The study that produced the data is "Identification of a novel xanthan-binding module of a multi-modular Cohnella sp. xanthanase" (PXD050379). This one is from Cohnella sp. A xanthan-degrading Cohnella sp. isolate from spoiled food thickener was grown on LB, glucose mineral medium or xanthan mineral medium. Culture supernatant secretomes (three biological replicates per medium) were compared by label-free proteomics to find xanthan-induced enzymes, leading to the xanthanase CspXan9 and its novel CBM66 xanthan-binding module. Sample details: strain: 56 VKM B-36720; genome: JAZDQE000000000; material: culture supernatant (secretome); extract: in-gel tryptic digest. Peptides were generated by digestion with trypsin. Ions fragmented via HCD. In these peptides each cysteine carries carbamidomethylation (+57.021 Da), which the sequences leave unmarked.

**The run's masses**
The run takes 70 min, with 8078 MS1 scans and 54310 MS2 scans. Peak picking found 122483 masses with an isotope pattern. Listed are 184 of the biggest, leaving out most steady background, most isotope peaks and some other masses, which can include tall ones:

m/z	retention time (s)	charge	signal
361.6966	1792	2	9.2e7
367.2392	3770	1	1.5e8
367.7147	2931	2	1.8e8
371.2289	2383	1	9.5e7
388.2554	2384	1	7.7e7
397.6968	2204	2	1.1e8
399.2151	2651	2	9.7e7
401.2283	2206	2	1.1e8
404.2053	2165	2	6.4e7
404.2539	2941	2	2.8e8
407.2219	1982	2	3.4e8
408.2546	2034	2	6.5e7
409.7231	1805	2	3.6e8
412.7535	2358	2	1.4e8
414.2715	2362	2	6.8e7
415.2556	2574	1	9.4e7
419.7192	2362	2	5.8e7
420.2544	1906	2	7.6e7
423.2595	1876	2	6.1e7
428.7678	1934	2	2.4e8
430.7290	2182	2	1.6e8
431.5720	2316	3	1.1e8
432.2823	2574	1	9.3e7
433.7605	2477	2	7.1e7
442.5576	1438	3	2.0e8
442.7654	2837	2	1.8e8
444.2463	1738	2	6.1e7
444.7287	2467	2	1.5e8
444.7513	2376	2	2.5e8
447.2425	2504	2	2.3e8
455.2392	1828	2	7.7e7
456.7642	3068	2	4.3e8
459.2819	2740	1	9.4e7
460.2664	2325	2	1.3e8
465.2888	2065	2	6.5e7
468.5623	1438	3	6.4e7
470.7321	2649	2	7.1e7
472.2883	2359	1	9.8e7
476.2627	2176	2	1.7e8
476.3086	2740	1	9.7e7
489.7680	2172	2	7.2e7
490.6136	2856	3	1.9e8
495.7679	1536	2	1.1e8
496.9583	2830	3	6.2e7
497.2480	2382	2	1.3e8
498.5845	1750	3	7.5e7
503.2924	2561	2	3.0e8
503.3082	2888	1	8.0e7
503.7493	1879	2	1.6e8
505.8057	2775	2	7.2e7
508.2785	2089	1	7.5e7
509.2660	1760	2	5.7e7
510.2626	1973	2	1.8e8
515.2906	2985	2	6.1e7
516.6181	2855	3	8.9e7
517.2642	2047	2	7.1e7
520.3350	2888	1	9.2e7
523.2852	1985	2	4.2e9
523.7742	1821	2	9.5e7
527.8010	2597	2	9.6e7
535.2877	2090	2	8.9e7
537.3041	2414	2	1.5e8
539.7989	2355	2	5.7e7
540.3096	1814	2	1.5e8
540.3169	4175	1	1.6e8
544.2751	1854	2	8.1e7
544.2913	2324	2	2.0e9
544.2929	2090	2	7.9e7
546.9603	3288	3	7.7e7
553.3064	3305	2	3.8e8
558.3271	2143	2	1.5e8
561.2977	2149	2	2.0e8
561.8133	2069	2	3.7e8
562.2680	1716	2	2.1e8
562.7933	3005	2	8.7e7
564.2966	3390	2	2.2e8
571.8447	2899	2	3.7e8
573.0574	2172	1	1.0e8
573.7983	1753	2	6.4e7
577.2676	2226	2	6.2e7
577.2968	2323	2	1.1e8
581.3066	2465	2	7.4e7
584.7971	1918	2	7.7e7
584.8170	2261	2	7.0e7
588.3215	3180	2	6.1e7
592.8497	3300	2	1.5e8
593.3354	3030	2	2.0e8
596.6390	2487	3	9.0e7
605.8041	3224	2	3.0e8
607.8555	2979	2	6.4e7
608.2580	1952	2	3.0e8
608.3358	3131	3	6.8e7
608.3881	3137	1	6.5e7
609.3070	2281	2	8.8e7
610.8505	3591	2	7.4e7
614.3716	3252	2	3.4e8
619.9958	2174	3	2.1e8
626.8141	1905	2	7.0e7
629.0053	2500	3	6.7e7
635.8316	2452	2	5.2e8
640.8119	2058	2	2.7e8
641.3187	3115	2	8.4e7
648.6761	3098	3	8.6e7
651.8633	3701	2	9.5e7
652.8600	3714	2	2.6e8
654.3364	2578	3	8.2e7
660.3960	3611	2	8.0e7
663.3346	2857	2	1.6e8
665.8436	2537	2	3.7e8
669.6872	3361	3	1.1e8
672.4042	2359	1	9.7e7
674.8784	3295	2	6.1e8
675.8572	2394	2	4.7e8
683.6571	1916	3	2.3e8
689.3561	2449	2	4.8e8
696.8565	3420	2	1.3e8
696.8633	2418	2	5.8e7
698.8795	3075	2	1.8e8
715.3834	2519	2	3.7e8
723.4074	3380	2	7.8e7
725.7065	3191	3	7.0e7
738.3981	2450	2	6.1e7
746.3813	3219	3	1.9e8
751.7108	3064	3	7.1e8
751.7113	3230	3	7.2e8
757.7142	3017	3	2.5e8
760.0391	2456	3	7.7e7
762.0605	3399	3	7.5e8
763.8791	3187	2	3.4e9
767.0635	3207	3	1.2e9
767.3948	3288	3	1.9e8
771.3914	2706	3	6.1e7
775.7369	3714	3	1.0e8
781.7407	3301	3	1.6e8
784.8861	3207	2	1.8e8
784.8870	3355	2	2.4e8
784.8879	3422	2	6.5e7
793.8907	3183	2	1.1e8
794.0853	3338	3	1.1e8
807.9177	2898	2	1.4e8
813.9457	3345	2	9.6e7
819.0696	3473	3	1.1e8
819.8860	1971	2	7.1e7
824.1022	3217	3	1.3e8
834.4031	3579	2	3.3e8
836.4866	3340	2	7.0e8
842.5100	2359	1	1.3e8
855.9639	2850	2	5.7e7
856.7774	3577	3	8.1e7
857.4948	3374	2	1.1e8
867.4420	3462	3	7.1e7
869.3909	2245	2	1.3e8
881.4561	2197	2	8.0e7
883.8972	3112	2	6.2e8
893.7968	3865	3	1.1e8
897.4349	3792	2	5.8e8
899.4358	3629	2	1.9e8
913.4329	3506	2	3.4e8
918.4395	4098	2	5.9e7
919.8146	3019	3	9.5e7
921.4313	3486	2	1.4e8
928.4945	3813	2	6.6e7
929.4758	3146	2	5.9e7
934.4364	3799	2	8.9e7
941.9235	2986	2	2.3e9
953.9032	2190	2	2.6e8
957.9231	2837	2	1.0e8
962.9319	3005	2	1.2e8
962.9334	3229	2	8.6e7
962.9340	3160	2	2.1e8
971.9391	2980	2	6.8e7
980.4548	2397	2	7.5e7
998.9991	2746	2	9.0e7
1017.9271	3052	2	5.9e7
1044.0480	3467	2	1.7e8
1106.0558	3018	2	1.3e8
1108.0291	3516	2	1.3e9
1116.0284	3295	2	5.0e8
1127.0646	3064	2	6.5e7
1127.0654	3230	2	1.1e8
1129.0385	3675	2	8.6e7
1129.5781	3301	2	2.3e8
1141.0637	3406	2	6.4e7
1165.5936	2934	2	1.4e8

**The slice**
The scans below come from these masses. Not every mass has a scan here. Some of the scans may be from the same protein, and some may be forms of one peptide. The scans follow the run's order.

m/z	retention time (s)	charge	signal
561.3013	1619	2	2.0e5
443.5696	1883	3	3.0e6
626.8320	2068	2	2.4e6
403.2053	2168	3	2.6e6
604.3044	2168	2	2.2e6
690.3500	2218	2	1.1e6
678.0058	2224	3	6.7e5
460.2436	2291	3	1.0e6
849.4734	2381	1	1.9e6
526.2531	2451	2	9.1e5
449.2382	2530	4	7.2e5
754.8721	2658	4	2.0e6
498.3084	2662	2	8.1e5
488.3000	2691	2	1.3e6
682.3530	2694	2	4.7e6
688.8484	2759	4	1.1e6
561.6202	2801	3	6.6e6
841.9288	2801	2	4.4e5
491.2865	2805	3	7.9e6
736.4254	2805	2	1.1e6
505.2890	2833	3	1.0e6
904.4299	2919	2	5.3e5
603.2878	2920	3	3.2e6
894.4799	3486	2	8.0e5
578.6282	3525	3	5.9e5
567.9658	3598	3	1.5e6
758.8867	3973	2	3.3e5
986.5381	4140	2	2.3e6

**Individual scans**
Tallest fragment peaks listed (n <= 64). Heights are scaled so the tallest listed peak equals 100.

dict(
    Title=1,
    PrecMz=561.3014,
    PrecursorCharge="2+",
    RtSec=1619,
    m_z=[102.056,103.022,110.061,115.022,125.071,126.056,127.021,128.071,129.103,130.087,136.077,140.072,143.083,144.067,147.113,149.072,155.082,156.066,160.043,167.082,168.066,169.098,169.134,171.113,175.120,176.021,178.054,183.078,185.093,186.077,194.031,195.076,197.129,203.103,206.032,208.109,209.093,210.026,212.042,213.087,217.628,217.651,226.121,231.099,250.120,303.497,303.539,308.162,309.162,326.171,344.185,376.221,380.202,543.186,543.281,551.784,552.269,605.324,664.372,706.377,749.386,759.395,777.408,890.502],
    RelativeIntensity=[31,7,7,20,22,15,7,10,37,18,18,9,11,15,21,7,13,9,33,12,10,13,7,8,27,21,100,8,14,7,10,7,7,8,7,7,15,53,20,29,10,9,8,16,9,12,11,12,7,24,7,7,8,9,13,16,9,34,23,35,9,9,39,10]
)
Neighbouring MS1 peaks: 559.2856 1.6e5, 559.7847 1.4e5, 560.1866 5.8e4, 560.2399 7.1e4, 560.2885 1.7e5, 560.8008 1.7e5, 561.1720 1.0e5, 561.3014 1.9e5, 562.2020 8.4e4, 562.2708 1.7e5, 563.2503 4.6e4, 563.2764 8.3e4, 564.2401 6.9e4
Interpreted peaks:
  147.113 y1+ +K
  376.221 y4+ +SAA
  605.324 y7+ +GTA
  706.377 y8+ +T
  777.408 y9+ +A
  890.502 y10+ +I
  231.099 b2+ +ET
  344.185 b3+ +I
  129.103 y1-H2O+
  130.087 y1-NH3+
  759.395 y9-H2O+
  380.202 y9-H2O++
  213.087 b2-H2O+
  326.171 b3-H2O+
  102.056 a1+
  203.103 a2+
  551.784 p-H2O++
Assignment: ETIATGTASAAK selected as M+1
Reliability: 0.99
Source protein: Dihydroorotase (pyrC, A0ABT6TI69, Cohnella hashimotonis)

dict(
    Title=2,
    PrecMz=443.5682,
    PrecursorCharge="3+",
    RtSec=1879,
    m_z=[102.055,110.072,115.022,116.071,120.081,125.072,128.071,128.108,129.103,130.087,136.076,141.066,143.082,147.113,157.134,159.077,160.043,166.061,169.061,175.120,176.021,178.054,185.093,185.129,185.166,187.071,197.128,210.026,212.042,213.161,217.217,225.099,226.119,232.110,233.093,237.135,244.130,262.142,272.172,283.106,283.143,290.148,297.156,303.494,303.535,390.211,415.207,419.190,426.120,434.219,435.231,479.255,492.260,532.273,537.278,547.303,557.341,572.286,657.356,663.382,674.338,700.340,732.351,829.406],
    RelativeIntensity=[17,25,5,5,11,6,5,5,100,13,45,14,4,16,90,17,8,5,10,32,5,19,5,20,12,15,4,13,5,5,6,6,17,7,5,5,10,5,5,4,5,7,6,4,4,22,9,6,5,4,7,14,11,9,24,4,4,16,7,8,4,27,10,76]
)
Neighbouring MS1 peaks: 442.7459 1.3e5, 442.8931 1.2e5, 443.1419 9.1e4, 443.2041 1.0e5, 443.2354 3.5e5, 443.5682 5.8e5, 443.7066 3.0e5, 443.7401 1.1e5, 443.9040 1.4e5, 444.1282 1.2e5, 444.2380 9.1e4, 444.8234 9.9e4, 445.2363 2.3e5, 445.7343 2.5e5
Interpreted peaks:
  175.120 y1+ +R
  290.148 y2+ +D
  419.190 y3+ +E
  532.273 y4+ +I
  732.351 y6+ +AE
  829.406 y7+ +P
  415.207 y7++
  479.255 y8++ +K
  572.286 y10++ +AD
  185.129 b2+ +AI
  157.134 a2+
  102.055 immonium E
Assignment: AIADKPAEIEDR selected as M+1
Reliability: 0.99
Source protein: Phosphoglucomutase (KB449_35455, A0ABT6TUQ0, Cohnella hashimotonis)

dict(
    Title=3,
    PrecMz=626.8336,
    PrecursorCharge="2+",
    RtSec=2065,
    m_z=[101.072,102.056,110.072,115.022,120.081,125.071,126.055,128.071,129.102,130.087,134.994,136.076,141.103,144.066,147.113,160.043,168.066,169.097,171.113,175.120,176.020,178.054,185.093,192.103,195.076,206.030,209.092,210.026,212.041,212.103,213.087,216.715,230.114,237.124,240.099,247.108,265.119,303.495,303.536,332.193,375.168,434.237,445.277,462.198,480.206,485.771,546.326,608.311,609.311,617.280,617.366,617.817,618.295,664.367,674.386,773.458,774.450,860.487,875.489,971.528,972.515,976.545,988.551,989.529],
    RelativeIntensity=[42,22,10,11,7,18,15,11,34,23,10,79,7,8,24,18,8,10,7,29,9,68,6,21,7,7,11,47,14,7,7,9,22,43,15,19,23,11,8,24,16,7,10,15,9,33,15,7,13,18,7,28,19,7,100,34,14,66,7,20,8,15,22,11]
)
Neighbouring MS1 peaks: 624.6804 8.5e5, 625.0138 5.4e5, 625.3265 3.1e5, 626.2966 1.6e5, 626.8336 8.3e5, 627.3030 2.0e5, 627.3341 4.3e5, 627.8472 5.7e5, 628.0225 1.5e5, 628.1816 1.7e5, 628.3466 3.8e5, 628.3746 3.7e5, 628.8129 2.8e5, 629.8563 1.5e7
Interpreted peaks:
  147.113 y1+ +K
  332.193 y3+ +GQ
  445.277 y4+ +L
  546.326 y5+ +T
  617.366 y6+ +A
  674.386 y7+ +G
  773.458 y8+ +V
  860.487 y9+ +S
  988.551 y10+ +Q
  265.119 b2+ +YT
  480.206 b4+ +QS
  129.102 y1-H2O+
  130.087 y1-NH3+
  971.528 y10-NH3+
  485.771 y10-H2O++
  247.108 b2-H2O+
  375.168 b3-H2O+
  462.198 b4-H2O+
  618.295 b6-H2O+
  237.124 a2+
  171.113 int. LG
  212.103 int. TQ-H2O
  230.114 int. TQ
  101.072 immonium Q
  136.076 immonium Y
Assignment: YTQSVGATLGQK
Reliability: 0.99
Source protein: Protein translocase subunit SecD (secD, A0A3D9KMJ2, Cohnella phaseoli)

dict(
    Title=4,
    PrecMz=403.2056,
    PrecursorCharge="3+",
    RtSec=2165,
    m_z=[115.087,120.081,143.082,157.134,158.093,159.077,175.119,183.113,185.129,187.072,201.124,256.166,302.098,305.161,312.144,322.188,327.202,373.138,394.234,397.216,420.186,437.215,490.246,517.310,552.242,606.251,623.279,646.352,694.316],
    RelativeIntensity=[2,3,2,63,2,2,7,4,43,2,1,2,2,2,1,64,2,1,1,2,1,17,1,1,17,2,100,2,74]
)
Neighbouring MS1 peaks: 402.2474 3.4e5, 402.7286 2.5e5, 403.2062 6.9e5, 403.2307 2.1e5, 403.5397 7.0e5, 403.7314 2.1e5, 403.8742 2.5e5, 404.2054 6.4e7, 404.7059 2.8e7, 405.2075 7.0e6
Interpreted peaks:
  175.119 y1+ +R
  517.310 y4+ +DVK
  646.352 y5+ +E
  397.216 y6++ +F
  490.246 y8++ +DA
  158.093 y1-NH3+
  201.124 a2+
  120.081 immonium F
Assignment: EVDAFEDVKR
Reliability: 0.90
Source protein: Phosphoglucomutase (KB449_35455, A0ABT6TUQ0, Cohnella hashimotonis)

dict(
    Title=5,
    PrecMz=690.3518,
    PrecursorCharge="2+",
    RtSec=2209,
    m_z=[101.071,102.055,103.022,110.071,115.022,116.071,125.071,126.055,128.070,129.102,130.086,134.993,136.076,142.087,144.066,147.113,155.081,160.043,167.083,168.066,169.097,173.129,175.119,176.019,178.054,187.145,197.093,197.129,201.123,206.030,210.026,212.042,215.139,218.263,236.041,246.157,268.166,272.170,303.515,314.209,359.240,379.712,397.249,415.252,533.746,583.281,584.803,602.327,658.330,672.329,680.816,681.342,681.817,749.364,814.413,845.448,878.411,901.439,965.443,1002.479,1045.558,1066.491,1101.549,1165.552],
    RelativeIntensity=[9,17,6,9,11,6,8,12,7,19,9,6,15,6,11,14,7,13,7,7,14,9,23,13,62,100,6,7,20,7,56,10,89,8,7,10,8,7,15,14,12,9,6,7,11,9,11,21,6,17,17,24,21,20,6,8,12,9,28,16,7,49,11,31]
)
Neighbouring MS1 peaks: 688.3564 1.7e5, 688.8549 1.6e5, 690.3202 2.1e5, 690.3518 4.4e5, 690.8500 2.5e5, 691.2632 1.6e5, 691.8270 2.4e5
Interpreted peaks:
  175.119 y1+ +R
  246.157 y2+ +A
  359.240 y3+ +I
  602.327 y6+ +GAD
  749.364 y7+ +M[Oxidation]
  878.411 y8+ +E
  965.443 y9+ +S
  1066.491 y10+ +T
  533.746 y10++
  1165.552 y11+ +V
  583.281 y11++
  215.139 b2+ +TI
  314.209 b3+ +V
  415.252 b4+ +T
  814.413 y8-CH4SO+
  901.439 y9-CH4SO+
  197.129 b2-H2O+
  397.249 b4-H2O+
  187.145 a2+
  681.342 p-H2O++
  173.129 int. VT-CO
  201.123 int. VT
  102.055 immonium E
Assignment: TIVTSEM[Oxidation]GADIAR
Reliability: 0.99
Source protein: Phosphoglucomutase (KB449_35455, A0ABT6TUQ0, Cohnella hashimotonis)

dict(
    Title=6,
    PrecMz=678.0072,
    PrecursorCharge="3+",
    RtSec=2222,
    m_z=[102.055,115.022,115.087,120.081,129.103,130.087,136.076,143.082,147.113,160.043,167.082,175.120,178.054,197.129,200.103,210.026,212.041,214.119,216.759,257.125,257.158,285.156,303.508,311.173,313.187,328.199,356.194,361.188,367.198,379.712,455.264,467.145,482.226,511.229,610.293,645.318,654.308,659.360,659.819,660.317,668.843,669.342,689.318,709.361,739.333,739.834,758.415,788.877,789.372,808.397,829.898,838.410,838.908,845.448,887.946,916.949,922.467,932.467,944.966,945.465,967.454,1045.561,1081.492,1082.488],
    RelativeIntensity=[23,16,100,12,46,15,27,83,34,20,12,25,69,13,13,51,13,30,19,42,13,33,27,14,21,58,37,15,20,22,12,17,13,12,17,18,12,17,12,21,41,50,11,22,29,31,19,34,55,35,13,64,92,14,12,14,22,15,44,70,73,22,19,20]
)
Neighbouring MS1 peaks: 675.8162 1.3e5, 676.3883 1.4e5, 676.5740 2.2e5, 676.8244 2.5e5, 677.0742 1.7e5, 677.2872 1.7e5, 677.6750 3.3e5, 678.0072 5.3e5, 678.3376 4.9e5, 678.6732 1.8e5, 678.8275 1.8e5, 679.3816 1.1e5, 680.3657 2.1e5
Interpreted peaks:
  147.113 y1+ +K
  367.198 y3+ +GY
  967.454 y8+
  1081.492 y9+ +N
  788.877 y14++
  838.410 y15++ +V
  887.946 y16++ +V
  944.966 y18++ +GG
  143.082 b2+ +AA
  200.103 b3+ +G
  257.125 b4+ +G
  356.194 b5+ +V
  455.264 b6+ +V
  129.103 y1-H2O+
  130.087 y1-NH3+
  829.898 y15-NH3++
  115.087 a2+
  328.199 a5+
  214.119 int. GGV
  285.156 int. AGGV
  313.187 int. GGVV
  102.055 immonium E
  136.076 immonium Y
  789.372 y14++ isotope
  838.908 y15++ isotope
  945.465 y18++ isotope
  1082.488 y9+ isotope
Assignment: AAGGVVVTASHNPPEYNGYK selected as M+1
Reliability: 0.95
Source protein: Phosphoglucomutase (KB449_35455, A0ABT6TUQ0, Cohnella hashimotonis)

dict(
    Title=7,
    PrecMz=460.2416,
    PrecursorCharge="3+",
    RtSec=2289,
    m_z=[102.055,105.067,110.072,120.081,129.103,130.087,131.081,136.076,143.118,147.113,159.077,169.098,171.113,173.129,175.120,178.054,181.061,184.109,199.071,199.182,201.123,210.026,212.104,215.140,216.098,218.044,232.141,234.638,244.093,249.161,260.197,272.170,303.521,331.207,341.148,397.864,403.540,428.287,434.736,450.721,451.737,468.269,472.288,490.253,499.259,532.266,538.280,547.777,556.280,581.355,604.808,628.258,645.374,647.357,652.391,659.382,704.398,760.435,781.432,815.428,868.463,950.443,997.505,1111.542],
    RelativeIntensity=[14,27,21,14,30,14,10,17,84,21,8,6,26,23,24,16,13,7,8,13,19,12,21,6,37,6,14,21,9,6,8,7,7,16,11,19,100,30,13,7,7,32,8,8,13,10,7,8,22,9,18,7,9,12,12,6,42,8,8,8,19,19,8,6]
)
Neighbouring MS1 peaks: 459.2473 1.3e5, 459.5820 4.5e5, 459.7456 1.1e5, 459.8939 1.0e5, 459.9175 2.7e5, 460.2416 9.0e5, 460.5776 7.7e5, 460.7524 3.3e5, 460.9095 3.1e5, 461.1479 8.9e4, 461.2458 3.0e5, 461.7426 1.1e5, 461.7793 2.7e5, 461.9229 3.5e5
Interpreted peaks:
  175.120 y1+ +R
  232.141 y2+ +G
  331.207 y3+ +V
  468.269 y4+ +H
  234.638 y4++
  581.355 y5+ +I
  652.391 y6+ +A
  781.432 y7+ +E
  868.463 y8+ +S
  434.736 y8++
  997.505 y9+ +E
  499.259 y9++
  1111.542 y10+ +N
  556.280 y10++
  604.808 y11++ +P
  403.540 y11+++
  171.113 b2+ +GI
  490.253 y9-H2O++
  143.118 a2+
  341.148 int. PNE
  628.258 int. PNESEA
  102.055 immonium E
  110.072 immonium H
Assignment: GIPNESEAIHVGR
Reliability: 0.99
Source protein: Dihydroorotase (pyrC, A0ABT6TI69, Cohnella hashimotonis)

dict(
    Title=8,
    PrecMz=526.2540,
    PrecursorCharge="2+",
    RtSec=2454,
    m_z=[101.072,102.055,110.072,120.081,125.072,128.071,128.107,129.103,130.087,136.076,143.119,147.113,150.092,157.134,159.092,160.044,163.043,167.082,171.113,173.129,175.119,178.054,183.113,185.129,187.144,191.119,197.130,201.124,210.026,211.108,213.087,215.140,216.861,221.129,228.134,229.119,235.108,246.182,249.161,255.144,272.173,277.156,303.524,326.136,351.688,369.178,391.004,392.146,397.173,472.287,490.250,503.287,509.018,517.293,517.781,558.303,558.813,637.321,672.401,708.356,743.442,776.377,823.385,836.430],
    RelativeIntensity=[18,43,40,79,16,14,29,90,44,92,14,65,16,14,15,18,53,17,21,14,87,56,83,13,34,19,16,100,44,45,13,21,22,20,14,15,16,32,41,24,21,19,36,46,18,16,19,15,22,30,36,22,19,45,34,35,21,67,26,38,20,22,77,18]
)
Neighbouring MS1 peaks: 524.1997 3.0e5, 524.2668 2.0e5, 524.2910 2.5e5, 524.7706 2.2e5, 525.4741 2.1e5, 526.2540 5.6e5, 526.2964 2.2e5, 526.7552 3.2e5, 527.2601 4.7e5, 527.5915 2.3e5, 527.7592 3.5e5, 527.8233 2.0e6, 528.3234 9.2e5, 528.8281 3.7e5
Interpreted peaks:
  147.113 y1+ +K
  246.182 y2+ +V
  490.250 y4+ +ED
  637.321 y5+ +F
  708.356 y6+ +A
  823.385 y7+ +D
  229.119 b2+ +EV
  129.103 y1-H2O+
  130.087 y1-NH3+
  211.108 b2-H2O+
  326.136 b3-H2O+
  397.173 b4-H2O+
  102.055 a1+
  201.124 a2+
  392.146 int. FED
  120.081 immonium F
Assignment: EVDAFEDVK
Reliability: 0.99
Source protein: Phosphoglucomutase (KB449_35455, A0ABT6TUQ0, Cohnella hashimotonis)

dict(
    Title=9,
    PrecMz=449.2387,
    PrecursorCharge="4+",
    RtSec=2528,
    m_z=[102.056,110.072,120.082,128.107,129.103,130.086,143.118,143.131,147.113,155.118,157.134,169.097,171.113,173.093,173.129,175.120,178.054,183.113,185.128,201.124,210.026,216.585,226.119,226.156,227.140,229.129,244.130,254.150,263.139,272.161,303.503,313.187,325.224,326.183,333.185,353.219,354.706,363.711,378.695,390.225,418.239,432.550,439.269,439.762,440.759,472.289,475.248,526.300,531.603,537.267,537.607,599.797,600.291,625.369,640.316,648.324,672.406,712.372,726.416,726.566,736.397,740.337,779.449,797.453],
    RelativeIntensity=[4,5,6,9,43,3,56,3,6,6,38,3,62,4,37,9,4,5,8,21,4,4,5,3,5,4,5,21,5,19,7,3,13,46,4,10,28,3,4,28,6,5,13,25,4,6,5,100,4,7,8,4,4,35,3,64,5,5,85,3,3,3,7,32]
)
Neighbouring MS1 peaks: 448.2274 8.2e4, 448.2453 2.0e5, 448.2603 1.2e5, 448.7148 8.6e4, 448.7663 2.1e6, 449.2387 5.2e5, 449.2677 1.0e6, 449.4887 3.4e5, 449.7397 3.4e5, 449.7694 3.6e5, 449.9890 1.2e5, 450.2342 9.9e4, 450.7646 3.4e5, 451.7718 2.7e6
Interpreted peaks:
  175.120 y1+ +R
  378.695 y5++
  599.797 y9++
  648.324 y10++ +P
  432.550 y10+++
  712.372 y11++ +K
  475.248 y11+++
  537.267 y13+++ +AD
  185.128 b2+ +AI
  157.134 a2+
  102.056 immonium E
  120.082 immonium F
Assignment: AIADKPAEIEDRFYR
Reliability: 0.40
Source protein: Phosphoglucomutase (KB449_35455, A0ABT6TUQ0, Cohnella hashimotonis), if the peptide is right

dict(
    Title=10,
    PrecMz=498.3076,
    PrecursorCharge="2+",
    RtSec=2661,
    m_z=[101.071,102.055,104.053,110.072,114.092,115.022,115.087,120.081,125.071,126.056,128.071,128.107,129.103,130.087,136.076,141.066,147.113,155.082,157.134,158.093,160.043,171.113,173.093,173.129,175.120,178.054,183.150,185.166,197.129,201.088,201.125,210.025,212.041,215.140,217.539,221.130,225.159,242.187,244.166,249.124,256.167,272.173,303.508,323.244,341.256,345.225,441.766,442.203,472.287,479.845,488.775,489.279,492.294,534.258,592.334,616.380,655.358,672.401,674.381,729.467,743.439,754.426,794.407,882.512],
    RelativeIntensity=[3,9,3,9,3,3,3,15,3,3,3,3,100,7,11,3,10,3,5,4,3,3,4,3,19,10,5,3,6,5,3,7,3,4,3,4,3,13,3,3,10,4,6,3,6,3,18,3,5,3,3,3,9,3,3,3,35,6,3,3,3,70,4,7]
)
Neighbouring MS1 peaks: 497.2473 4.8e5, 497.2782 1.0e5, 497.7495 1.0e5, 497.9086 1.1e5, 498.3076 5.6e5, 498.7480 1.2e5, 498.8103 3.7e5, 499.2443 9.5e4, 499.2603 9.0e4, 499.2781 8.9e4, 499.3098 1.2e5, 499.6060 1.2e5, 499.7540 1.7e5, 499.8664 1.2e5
Interpreted peaks:
  175.120 y1+ +R
  345.225 y3+ +AV
  492.294 y4+ +F
  655.358 y5+ +Y
  754.426 y6+ +V
  441.766 y7++ +K
  242.187 b2+ +IK
  341.256 b3+ +V
  158.093 y1-NH3+
  225.159 b2-NH3+
  323.244 b3-H2O+
  171.113 int. AV
  120.081 immonium F
  136.076 immonium Y
Assignment: IKVYFAVR
Reliability: 0.99
Source protein: Phosphoglucomutase (KB449_35455, A0ABT6TUQ0, Cohnella hashimotonis)

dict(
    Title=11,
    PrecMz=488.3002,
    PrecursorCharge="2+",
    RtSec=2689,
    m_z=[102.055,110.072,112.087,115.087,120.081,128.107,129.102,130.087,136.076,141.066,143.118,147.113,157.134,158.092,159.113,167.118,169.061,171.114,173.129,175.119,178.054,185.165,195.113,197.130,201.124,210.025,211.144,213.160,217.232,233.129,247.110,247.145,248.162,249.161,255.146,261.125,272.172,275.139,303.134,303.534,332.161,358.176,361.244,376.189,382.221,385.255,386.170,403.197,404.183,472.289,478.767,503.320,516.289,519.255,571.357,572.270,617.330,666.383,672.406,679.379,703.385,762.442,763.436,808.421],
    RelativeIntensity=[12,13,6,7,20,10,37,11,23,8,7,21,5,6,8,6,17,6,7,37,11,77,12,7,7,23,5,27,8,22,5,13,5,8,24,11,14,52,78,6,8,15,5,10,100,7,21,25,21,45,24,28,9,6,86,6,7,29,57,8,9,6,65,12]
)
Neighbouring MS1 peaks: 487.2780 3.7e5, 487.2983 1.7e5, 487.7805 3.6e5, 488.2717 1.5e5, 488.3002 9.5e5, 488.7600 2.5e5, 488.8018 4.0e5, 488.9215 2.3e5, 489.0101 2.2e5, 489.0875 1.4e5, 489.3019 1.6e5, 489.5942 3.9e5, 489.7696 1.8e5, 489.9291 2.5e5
Interpreted peaks:
  147.113 y1+ +K
  248.162 y2+ +T
  361.244 y3+ +I
  503.320 y5+ +AA
  666.383 y6+ +Y
  763.436 y7+ +P
  382.221 y7++
  213.160 b2+ +VL
  129.102 y1-H2O+
  130.087 y1-NH3+
  185.165 a2+
  332.161 int. PYA
  403.197 int. PYAA
  617.330 int. PYAAIT
  136.076 immonium Y
Assignment: VLPYAAITK
Reliability: 0.99
Source protein: Dihydroorotase (pyrC, A0ABT6TI69, Cohnella hashimotonis)

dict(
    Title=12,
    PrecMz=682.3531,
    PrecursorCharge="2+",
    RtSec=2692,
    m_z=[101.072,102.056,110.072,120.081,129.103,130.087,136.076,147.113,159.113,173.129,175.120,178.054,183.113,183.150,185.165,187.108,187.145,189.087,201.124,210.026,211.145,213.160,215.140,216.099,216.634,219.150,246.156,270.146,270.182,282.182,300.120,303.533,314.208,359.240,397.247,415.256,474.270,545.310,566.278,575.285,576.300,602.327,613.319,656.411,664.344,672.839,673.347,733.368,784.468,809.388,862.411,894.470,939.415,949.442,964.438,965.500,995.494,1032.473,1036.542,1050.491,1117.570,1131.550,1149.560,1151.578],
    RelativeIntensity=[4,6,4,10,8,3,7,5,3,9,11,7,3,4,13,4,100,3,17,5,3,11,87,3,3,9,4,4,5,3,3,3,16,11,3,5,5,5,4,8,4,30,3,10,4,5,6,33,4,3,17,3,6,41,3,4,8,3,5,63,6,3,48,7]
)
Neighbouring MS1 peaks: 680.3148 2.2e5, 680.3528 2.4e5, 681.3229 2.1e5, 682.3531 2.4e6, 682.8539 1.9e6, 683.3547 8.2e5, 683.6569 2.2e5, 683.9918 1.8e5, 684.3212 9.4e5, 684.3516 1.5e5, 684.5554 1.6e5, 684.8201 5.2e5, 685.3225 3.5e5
Against scan 5, the neutral mass is about 16.00 Da lighter. The peaks in common include that scan's b2+, b3+, b4+, y1+, y2+, y3+ and y6+. Shifted by that mass: scan 5's y7+ to 733.368, y8+ to 862.411, y9+ to 949.442, y10+ to 1050.491, y11+ to 1149.560.
Interpreted peaks:
  175.120 y1+ +R
  246.156 y2+ +A
  359.240 y3+ +I
  474.270 y4+ +D
  545.310 y5+ +A
  602.327 y6+ +G
  733.368 y7+ +M
  862.411 y8+ +E
  949.442 y9+ +S
  1050.491 y10+ +T
  1149.560 y11+ +V
  575.285 y11++
  215.140 b2+ +TI
  314.208 b3+ +V
  415.256 b4+ +T
  1032.473 y10-H2O+
  1131.550 y11-H2O+
  566.278 y11-H2O++
  397.247 b4-H2O+
  613.319 b6-H2O+
  187.145 a2+
  673.347 p-H2O++
  173.129 int. VT-CO
  183.113 int. VT-H2O
  185.165 int. IV-CO
  189.087 int. TS
  201.124 int. VT
  213.160 int. IV
  102.056 immonium E
Assignment: TIVTSEMGADIAR
Reliability: 0.99
Source protein: Phosphoglucomutase (KB449_35455, A0ABT6TUQ0, Cohnella hashimotonis)

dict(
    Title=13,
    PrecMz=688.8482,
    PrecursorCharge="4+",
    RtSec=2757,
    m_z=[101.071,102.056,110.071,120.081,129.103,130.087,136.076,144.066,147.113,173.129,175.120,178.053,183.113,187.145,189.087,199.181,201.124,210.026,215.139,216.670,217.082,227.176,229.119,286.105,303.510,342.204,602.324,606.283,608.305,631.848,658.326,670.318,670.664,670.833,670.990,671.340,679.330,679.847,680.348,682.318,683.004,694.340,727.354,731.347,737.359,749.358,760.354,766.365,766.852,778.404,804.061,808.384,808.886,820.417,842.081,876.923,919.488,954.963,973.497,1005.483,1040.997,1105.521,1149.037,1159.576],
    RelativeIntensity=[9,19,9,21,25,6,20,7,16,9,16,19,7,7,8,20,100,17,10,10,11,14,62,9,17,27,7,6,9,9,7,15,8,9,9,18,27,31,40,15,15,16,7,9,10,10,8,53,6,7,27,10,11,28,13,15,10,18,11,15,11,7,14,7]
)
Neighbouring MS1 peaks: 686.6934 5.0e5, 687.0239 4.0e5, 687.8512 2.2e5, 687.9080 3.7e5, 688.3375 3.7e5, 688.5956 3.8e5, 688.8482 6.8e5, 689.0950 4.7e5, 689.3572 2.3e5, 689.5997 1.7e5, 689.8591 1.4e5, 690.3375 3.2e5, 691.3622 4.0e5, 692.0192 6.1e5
Interpreted peaks:
  175.120 y1+ +R
  820.417 y7+
  919.488 y8+ +V
  658.326 y11++ +VCH
  808.384 y13++ +YH
  876.923 y14++ +H
  954.963 y16++ +GV
  1005.483 y17++ +T
  670.664 y17+++
  1040.997 y18++ +A
  694.340 y18+++
  1105.521 y19++ +E
  737.359 y19+++
  1149.037 y20++ +S
  766.365 y20+++
  804.061 y21+++ +L
  229.119 b2+ +DI
  342.204 b3+ +L
  201.124 a2+
  189.087 int. ST
  199.181 int. IL-CO
  217.082 int. SE
  227.176 int. IL
  101.071 immonium Q
  102.056 immonium E
  110.071 immonium H
  136.076 immonium Y
  808.886 y13++ isotope
Assignment: DILLSEATGVHYHVCHVSTEQSIR selected as M+1
Reliability: 0.99
Source protein: Dihydroorotase (pyrC, A0ABT6TI69, Cohnella hashimotonis)

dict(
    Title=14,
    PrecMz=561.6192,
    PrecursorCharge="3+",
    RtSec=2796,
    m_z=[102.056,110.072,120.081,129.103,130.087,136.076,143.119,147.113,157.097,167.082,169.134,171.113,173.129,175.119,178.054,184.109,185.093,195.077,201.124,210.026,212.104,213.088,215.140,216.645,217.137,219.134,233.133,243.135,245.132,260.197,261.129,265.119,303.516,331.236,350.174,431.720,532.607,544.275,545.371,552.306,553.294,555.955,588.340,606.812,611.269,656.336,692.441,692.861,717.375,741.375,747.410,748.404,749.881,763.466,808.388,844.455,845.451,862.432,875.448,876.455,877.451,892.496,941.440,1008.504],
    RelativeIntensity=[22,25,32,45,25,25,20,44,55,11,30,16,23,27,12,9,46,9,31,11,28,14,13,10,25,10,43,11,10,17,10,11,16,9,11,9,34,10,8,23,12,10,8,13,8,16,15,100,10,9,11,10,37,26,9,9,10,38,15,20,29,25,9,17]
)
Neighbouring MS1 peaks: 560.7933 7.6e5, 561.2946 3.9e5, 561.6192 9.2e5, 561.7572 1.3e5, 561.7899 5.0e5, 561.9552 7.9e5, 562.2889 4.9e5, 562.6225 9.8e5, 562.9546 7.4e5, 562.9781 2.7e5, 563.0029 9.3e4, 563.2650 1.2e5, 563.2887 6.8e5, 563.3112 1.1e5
Interpreted peaks:
  147.113 y1+ +K
  260.197 y2+ +I
  331.236 y3+ +A
  545.371 y5+ +TL
  692.441 y6+ +F
  763.466 y7+ +A
  692.861 y12++
  749.881 y13++ +N
  532.607 y14+++ +P
  185.093 b2+ +SP
  129.103 y1-H2O+
  130.087 y1-NH3+
  741.375 y13-NH3++
  167.082 b2-H2O+
  611.269 b11-H2O++
  157.097 a2+
  102.056 immonium E
  110.072 immonium H
  120.081 immonium F
Assignment: SPNPEEHEAFTLAIK
Reliability: 0.99
Source protein: Phosphoglucomutase (KB449_35455, A0ABT6TUQ0, Cohnella hashimotonis)

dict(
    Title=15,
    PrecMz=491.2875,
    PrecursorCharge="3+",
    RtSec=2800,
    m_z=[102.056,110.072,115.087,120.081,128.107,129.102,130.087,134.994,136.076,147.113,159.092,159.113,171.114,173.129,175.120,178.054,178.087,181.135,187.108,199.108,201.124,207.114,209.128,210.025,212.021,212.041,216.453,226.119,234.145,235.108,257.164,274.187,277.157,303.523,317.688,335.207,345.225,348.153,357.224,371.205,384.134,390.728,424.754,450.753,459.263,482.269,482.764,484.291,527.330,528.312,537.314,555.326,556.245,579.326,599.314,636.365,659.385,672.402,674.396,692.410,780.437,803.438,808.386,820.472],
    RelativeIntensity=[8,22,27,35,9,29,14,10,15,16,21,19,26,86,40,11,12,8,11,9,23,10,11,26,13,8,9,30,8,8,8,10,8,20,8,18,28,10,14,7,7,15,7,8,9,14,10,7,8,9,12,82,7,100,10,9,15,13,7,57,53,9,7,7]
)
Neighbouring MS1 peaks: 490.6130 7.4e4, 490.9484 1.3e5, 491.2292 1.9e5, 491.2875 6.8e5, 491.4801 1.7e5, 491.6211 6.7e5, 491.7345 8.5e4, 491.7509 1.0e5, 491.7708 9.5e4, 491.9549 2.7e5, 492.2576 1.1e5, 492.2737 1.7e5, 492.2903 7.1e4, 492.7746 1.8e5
Interpreted peaks:
  175.120 y1+ +R
  274.187 y2+ +V
  345.225 y3+ +A
  579.326 y5+ +SF
  692.410 y6+ +L
  820.472 y7+ +Q
  459.263 y8++ +P
  636.365 y11++ +RPT
  201.124 b2+ +SL
  357.224 b3+ +R
  555.326 b5+ +PT
  780.437 b7+ +PQ
  390.728 b7++
  257.164 y2-NH3+
  674.396 y6-H2O+
  803.438 y7-NH3+
  450.753 y8-NH3++
  537.314 b5-H2O+
  317.688 b6-H2O++
  482.269 b9-NH3++
  173.129 a2+
  527.330 a5+
  171.114 int. AV
  199.108 int. PT
  207.114 int. SF-CO
  226.119 int. PQ
  235.108 int. SF
  120.081 immonium F
Assignment: SLRPTPQLSFAVR
Reliability: 0.99
Source protein: a variant or close relative of Phosphoglucomutase (KB449_35455, A0ABT6TUQ0, Cohnella hashimotonis)

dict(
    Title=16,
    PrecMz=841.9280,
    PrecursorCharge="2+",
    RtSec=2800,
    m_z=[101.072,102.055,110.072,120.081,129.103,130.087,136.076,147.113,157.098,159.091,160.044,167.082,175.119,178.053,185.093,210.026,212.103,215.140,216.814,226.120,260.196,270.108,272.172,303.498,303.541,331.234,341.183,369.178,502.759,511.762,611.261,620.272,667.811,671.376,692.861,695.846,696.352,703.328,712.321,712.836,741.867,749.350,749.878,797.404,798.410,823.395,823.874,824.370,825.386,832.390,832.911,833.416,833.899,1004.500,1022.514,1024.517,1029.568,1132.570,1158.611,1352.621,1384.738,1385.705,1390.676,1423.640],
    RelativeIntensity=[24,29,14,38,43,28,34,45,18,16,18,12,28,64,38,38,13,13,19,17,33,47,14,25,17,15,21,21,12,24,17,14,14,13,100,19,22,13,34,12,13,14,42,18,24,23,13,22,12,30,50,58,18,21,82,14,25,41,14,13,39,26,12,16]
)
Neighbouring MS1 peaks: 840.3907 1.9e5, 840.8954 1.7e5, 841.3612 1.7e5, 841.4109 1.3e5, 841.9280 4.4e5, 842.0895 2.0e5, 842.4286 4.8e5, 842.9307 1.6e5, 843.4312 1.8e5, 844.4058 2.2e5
Same neutral mass as scan 14, at another charge and at about the same time. Recurring here: scan 14's b2+, y1+, y2+, y3+, y12++ and y13++.
Interpreted peaks:
  147.113 y1+ +K
  260.196 y2+ +I
  331.234 y3+ +A
  1029.568 y9+
  1158.611 y10+ +E
  1384.738 y12+ +PE
  692.861 y12++
  749.878 y13++ +N
  798.410 y14++ +P
  185.093 b2+ +SP
  620.272 b11++
  1352.621 b12+ +L
  1423.640 b13+ +A
  712.321 b13++
  129.103 y1-H2O+
  130.087 y1-NH3+
  167.082 b2-H2O+
  611.261 b11-H2O++
  667.811 b12-H2O++
  703.328 b13-H2O++
  157.098 a2+
  832.911 p-H2O++
  833.416 p-NH3++
  212.103 int. PN
  215.140 int. TL
  102.055 immonium E
  110.072 immonium H
  120.081 immonium F
Assignment: SPNPEEHEAFTLAIK
Reliability: 0.99
Source protein: Phosphoglucomutase (KB449_35455, A0ABT6TUQ0, Cohnella hashimotonis)

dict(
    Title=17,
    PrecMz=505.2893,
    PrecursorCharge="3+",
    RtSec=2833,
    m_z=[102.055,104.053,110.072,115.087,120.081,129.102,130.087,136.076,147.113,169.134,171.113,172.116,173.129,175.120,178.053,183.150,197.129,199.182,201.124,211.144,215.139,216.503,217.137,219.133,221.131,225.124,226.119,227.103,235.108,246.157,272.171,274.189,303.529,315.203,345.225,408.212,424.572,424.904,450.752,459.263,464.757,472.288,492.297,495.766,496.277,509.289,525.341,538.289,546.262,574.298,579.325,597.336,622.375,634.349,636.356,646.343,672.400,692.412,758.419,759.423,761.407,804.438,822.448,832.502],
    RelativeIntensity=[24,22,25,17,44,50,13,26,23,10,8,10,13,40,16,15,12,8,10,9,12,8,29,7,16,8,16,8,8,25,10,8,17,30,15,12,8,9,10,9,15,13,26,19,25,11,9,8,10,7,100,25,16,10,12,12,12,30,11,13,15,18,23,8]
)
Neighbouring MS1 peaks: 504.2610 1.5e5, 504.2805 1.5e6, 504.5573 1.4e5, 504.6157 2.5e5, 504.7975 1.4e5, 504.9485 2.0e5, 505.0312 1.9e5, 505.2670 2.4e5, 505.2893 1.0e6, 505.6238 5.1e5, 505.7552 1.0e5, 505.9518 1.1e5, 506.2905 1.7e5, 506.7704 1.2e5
Compared with scan 15, this peptide measures about 42.01 Da heavier. Shared peaks include scan 15's y1+, y2+, y3+, y5+, y6+, y8++ and y11++. Moved by the same mass: scan 15's b5+ to 597.336, b7+ to 822.448.
Interpreted peaks:
  175.120 y1+ +R
  274.189 y2+ +V
  345.225 y3+ +A
  492.297 y4+ +F
  579.325 y5+ +S
  692.412 y6+ +L
  459.263 y8++ +PQ
  636.356 y11++ +RPT
  597.336 b5+
  822.448 b7+ +PQ
  450.752 y8-NH3++
  225.124 b2-H2O+
  804.438 b7-H2O+
  102.055 a1+
  215.139 a2+
  120.081 immonium F
Assignment: [Acetyl]-SLRPTPQLSFAVR
Reliability: 0.80
Source protein: a variant or close relative of Phosphoglucomutase (KB449_35455, A0ABT6TUQ0, Cohnella hashimotonis), if the peptide is right

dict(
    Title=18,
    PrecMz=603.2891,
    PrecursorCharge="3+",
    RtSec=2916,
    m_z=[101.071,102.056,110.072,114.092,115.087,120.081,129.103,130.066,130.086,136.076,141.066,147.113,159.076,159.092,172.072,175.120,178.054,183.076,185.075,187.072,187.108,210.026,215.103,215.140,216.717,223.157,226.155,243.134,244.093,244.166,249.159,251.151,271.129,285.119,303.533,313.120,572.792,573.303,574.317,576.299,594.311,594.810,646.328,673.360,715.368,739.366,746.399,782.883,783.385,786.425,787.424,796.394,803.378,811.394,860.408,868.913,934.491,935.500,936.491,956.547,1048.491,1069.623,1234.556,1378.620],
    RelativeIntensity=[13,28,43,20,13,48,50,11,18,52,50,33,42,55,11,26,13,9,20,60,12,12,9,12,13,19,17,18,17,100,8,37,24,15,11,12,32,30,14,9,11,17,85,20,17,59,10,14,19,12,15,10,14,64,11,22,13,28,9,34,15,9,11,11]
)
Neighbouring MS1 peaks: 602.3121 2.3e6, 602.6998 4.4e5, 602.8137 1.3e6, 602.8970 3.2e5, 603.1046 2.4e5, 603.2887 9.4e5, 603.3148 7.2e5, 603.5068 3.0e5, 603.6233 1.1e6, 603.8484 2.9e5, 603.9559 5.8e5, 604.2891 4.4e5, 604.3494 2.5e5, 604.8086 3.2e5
Interpreted peaks:
  147.113 y1+ +K
  244.166 y2+ +P
  187.108 y3++ +E
  715.368 y7+
  572.792 y10++ +CLR
  646.328 y11++ +F
  739.366 y12++ +W
  782.883 y13++ +S
  811.394 y14++ +G
  868.913 y15++ +D
  187.072 b2+ +AD
  244.093 b3+ +G
  129.103 y1-H2O+
  130.086 y1-NH3+
  226.155 y2-H2O+
  159.076 a2+
  102.056 immonium E
  120.081 immonium F
  159.092 immonium W
  783.385 y13++ isotope
Assignment: ADGSWFCLRPSGTEPK
Reliability: 0.99
Source protein: Phosphoglucomutase (KB449_35455, A0ABT6TUQ0, Cohnella hashimotonis)

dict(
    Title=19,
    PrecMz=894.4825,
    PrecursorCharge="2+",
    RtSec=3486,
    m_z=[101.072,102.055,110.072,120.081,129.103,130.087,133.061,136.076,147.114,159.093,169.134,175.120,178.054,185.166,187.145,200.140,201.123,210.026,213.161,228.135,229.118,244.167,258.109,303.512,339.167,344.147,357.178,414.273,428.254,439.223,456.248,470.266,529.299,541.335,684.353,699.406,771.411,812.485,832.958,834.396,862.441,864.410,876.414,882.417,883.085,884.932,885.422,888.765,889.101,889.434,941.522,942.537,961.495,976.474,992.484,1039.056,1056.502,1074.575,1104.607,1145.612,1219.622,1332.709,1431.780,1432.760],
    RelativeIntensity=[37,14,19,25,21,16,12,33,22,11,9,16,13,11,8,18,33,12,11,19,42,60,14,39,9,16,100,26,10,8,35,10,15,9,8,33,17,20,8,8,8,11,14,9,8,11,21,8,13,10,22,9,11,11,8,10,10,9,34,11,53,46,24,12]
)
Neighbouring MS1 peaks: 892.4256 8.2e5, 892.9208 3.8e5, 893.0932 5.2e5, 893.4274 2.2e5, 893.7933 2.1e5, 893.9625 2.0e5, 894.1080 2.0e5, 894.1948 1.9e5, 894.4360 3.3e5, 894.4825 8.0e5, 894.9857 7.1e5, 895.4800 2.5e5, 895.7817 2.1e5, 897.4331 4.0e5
Interpreted peaks: none made
Assignment: no peptide assigned

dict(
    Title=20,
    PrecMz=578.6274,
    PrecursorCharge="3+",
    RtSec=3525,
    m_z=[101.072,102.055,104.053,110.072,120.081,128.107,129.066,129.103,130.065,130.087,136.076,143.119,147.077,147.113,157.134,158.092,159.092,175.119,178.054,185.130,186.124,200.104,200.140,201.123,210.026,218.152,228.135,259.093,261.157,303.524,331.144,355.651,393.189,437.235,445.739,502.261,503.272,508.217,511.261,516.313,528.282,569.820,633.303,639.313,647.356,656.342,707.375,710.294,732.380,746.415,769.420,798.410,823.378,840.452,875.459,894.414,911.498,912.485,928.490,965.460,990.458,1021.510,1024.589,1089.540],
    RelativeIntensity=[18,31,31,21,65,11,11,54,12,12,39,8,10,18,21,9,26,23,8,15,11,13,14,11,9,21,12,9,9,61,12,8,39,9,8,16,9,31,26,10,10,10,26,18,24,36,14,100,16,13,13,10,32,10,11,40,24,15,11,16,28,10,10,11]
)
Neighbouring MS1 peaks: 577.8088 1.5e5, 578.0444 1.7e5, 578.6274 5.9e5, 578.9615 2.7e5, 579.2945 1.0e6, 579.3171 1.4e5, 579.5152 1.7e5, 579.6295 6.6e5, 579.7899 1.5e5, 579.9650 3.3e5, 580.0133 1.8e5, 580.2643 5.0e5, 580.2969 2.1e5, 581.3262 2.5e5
Interpreted peaks:
  175.119 y1+ +R
  393.189 y2+ +W[Dioxidation]
  508.217 y3+ +D
  710.294 y5+ +MA
  355.651 y5++
  823.378 y6+ +I
  894.414 y7+ +A
  965.460 y8+ +A
  639.313 y11++ +AQI
  186.124 b2+ +GK
  528.282 b6+
  656.342 b7+ +Q
  769.420 b8+ +I
  840.452 b9+ +A
  911.498 b10+ +A
  1024.589 b11+ +I
  158.092 y1-NH3+
  511.261 b6-NH3+
  228.135 int. GVA
  101.072 immonium Q
  104.053 immonium M
  159.092 immonium W
Assignment: GKDGVAQIAAIMADW[Dioxidation]R
Reliability: 0.90
Source protein: Phosphoglucomutase (KB449_35455, A0ABT6TUQ0, Cohnella hashimotonis)

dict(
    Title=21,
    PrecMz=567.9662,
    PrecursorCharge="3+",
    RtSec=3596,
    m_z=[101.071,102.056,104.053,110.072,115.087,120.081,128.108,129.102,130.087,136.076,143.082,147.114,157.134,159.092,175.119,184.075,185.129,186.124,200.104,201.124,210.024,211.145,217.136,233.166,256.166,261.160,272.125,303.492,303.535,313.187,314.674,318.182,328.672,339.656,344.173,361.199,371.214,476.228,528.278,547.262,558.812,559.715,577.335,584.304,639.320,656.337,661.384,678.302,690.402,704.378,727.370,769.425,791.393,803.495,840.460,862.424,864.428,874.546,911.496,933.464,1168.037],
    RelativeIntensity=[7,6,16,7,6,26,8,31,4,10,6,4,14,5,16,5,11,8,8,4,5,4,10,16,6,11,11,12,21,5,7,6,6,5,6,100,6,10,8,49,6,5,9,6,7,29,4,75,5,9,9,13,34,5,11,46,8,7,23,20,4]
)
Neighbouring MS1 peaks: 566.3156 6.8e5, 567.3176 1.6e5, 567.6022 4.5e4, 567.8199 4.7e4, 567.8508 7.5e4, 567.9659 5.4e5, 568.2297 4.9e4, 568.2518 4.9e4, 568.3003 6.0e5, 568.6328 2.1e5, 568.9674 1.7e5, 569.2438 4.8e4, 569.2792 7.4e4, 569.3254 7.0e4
Relative to scan 20, this peptide measures about 31.98 Da lighter. The peaks in common include scan 20's b2+, b6+, b7+, b8+, b9+, b10+ and y1+. Shifted by that mass, divided by the ion's charge: scan 20's y2+ to 361.199, y3+ to 476.228, y5+ to 678.302, y5++ to 339.656, y6+ to 791.393.
Interpreted peaks:
  175.119 y1+ +R
  361.199 y2+ +W
  476.228 y3+ +D
  547.262 y4+ +A
  678.302 y5+ +M
  339.656 y5++
  791.393 y6+ +I
  862.424 y7+ +A
  933.464 y8+ +A
  186.124 b2+ +GK
  528.278 b6+
  656.337 b7+ +Q
  328.672 b7++
  769.425 b8+ +I
  840.460 b9+ +A
  911.496 b10+ +A
  344.173 y2-NH3+
  115.087 int. AA-CO
  143.082 int. AA
  157.134 int. IA-CO
  185.129 int. IA
  200.104 int. AQ
  256.166 int. IAA
  272.125 int. DGV
  313.187 int. AQI
  101.071 immonium Q
  104.053 immonium M
  159.092 immonium W
Assignment: GKDGVAQIAAIMADWR
Reliability: 0.99
Source protein: Phosphoglucomutase (KB449_35455, A0ABT6TUQ0, Cohnella hashimotonis)

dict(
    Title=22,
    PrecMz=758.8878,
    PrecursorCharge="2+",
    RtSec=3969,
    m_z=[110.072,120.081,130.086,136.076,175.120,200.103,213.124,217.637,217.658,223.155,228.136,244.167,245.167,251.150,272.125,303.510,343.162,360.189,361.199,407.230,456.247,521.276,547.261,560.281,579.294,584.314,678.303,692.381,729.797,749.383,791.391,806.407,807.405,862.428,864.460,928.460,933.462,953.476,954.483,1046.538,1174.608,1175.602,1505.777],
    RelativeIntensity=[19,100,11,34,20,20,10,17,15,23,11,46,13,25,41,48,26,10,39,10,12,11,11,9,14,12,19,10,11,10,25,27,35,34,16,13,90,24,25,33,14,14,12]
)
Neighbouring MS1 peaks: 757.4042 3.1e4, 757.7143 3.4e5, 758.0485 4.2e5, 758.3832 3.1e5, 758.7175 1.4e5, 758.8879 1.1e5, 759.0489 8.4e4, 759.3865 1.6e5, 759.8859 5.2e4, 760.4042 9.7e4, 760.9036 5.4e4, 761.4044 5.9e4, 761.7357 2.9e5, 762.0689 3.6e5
Against scan 21, the neutral mass is about 185.12 Da lighter. Shared peaks include scan 21's y1+, y2+, y4+, y5+, y6+, y7+ and y8+. Shifted by that mass: scan 21's b6+ to 343.162 (b4+ here).
Interpreted peaks:
  175.120 y1+ +R
  361.199 y2+ +W
  547.261 y4+ +AD
  678.303 y5+ +M
  791.391 y6+ +I
  862.428 y7+ +A
  933.462 y8+ +A
  1046.538 y9+ +I
  1174.608 y10+ +Q
  272.125 b3+ +DGV
  343.162 b4+ +A
  579.294 y10-NH3++
  953.476 b10-NH3+
  228.136 int. GVA
  954.483 b10-NH3+ isotope
  1175.602 y10+ isotope
Assignment: DGVAQIAAIMADWR
Reliability: 0.99
Source protein: Phosphoglucomutase (KB449_35455, A0ABT6TUQ0, Cohnella hashimotonis)

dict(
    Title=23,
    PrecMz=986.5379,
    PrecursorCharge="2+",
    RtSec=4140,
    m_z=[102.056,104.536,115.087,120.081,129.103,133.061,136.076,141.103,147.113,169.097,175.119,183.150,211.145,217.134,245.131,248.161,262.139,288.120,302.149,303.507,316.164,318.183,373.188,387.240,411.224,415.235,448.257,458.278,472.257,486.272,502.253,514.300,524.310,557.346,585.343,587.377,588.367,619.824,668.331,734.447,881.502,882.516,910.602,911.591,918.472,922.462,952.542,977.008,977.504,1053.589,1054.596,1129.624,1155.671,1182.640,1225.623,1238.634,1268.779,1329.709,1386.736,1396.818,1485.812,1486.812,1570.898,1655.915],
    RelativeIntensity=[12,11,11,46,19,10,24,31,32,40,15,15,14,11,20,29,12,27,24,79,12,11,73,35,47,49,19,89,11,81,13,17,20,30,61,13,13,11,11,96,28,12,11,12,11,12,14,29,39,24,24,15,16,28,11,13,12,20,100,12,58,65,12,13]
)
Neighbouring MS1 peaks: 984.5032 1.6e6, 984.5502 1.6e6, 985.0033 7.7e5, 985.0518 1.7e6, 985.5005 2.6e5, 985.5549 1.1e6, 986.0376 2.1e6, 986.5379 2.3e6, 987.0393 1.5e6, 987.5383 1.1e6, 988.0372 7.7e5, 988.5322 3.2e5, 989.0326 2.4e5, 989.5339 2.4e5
Interpreted peaks:
  147.113 y1+ +K
  248.161 y2+ +T
  411.224 y3+ +Y
  524.310 y4+ +L
  734.447 y6+ +PL
  881.502 y7+ +F
  952.542 y8+ +A
  1053.589 y9+ +T
  1182.640 y10+ +E
  1329.709 y11+ +F
  1386.736 y12+ +G
  1485.812 y13+ +V
  1655.915 y15+ +GI
  169.097 b2+ +AP
  316.164 b3+ +F
  373.188 b4+ +G
  486.272 b5+ +I
  585.343 b6+ +V
  918.472 b9+ +GFE
  129.103 y1-H2O+
  141.103 a2+
  458.278 a5+
  557.346 a6+
  183.150 int. PL-CO
  211.145 int. PL
  217.134 int. PF-CO
  245.131 int. PF
  302.149 int. PFG
  318.183 int. FGI
  415.235 int. PFGI
  514.300 int. PFGIV
  102.056 immonium E
  120.081 immonium F
  136.076 immonium Y
  1054.596 y9+ isotope
  1486.812 y13+ isotope
Assignment: APFGIVGFETAFPLLYTK selected as M+1
Reliability: 0.99
Source protein: Dihydroorotase (pyrC, A0ABT6TI69, Cohnella hashimotonis)

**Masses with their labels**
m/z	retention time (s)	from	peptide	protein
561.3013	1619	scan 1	ETIATGTASAAK selected as M+1	pyrC
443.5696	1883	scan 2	AIADKPAEIEDR selected as M+1	Phosphoglucomutase (A0ABT6TUQ0)
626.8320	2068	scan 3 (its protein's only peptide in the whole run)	YTQSVGATLGQK	secD (rests on one peptide)
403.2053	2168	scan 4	EVDAFEDVKR	Phosphoglucomutase (A0ABT6TUQ0)
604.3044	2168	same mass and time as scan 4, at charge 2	EVDAFEDVKR	Phosphoglucomutase (A0ABT6TUQ0)
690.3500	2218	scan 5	TIVTSEM[Oxidation]GADIAR	Phosphoglucomutase (A0ABT6TUQ0)
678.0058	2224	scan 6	AAGGVVVTASHNPPEYNGYK selected as M+1	Phosphoglucomutase (A0ABT6TUQ0)
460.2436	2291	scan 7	GIPNESEAIHVGR	pyrC
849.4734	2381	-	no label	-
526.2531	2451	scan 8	EVDAFEDVK	Phosphoglucomutase (A0ABT6TUQ0)
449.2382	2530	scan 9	AIADKPAEIEDRFYR (only a guess)	Phosphoglucomutase (A0ABT6TUQ0), if the peptide is right
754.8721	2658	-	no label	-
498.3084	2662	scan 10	IKVYFAVR	Phosphoglucomutase (A0ABT6TUQ0)
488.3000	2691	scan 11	VLPYAAITK	pyrC
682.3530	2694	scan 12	TIVTSEMGADIAR	Phosphoglucomutase (A0ABT6TUQ0)
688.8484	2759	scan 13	DILLSEATGVHYHVCHVSTEQSIR selected as M+1	pyrC
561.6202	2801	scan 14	SPNPEEHEAFTLAIK	Phosphoglucomutase (A0ABT6TUQ0)
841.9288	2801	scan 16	SPNPEEHEAFTLAIK	Phosphoglucomutase (A0ABT6TUQ0)
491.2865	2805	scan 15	SLRPTPQLSFAVR	a variant or close relative of Phosphoglucomutase (A0ABT6TUQ0)
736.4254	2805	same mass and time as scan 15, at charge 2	SLRPTPQLSFAVR	a variant or close relative of Phosphoglucomutase (A0ABT6TUQ0)
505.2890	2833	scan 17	[Acetyl]-SLRPTPQLSFAVR (uncertain)	a variant or close relative of Phosphoglucomutase (A0ABT6TUQ0), if the peptide is right
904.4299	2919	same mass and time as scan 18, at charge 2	ADGSWFCLRPSGTEPK	Phosphoglucomutase (A0ABT6TUQ0)
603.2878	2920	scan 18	ADGSWFCLRPSGTEPK	Phosphoglucomutase (A0ABT6TUQ0)
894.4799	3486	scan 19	no label	-
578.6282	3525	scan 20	GKDGVAQIAAIMADW[Dioxidation]R	Phosphoglucomutase (A0ABT6TUQ0)
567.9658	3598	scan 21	GKDGVAQIAAIMADWR	Phosphoglucomutase (A0ABT6TUQ0)
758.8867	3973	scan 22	DGVAQIAAIMADWR	Phosphoglucomutase (A0ABT6TUQ0)
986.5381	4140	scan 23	APFGIVGFETAFPLLYTK selected as M+1	pyrC

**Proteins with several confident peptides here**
- Scans 1, 7, 11, 13 and 23: 5 peptides of Dihydroorotase (pyrC, A0ABT6TI69, Cohnella hashimotonis). These scans cover residues 76-87, 124-132, 208-244 and 326-343 of its 439 residues.
- Scans 2, 4, 5, 6, 8, 10, 12, 14, 15, 16, 18, 20, 21 and 22: 11 peptides of Phosphoglucomutase (KB449_35455, A0ABT6TUQ0, Cohnella hashimotonis) or of its close relatives. Scans 9 and 17 may belong here too.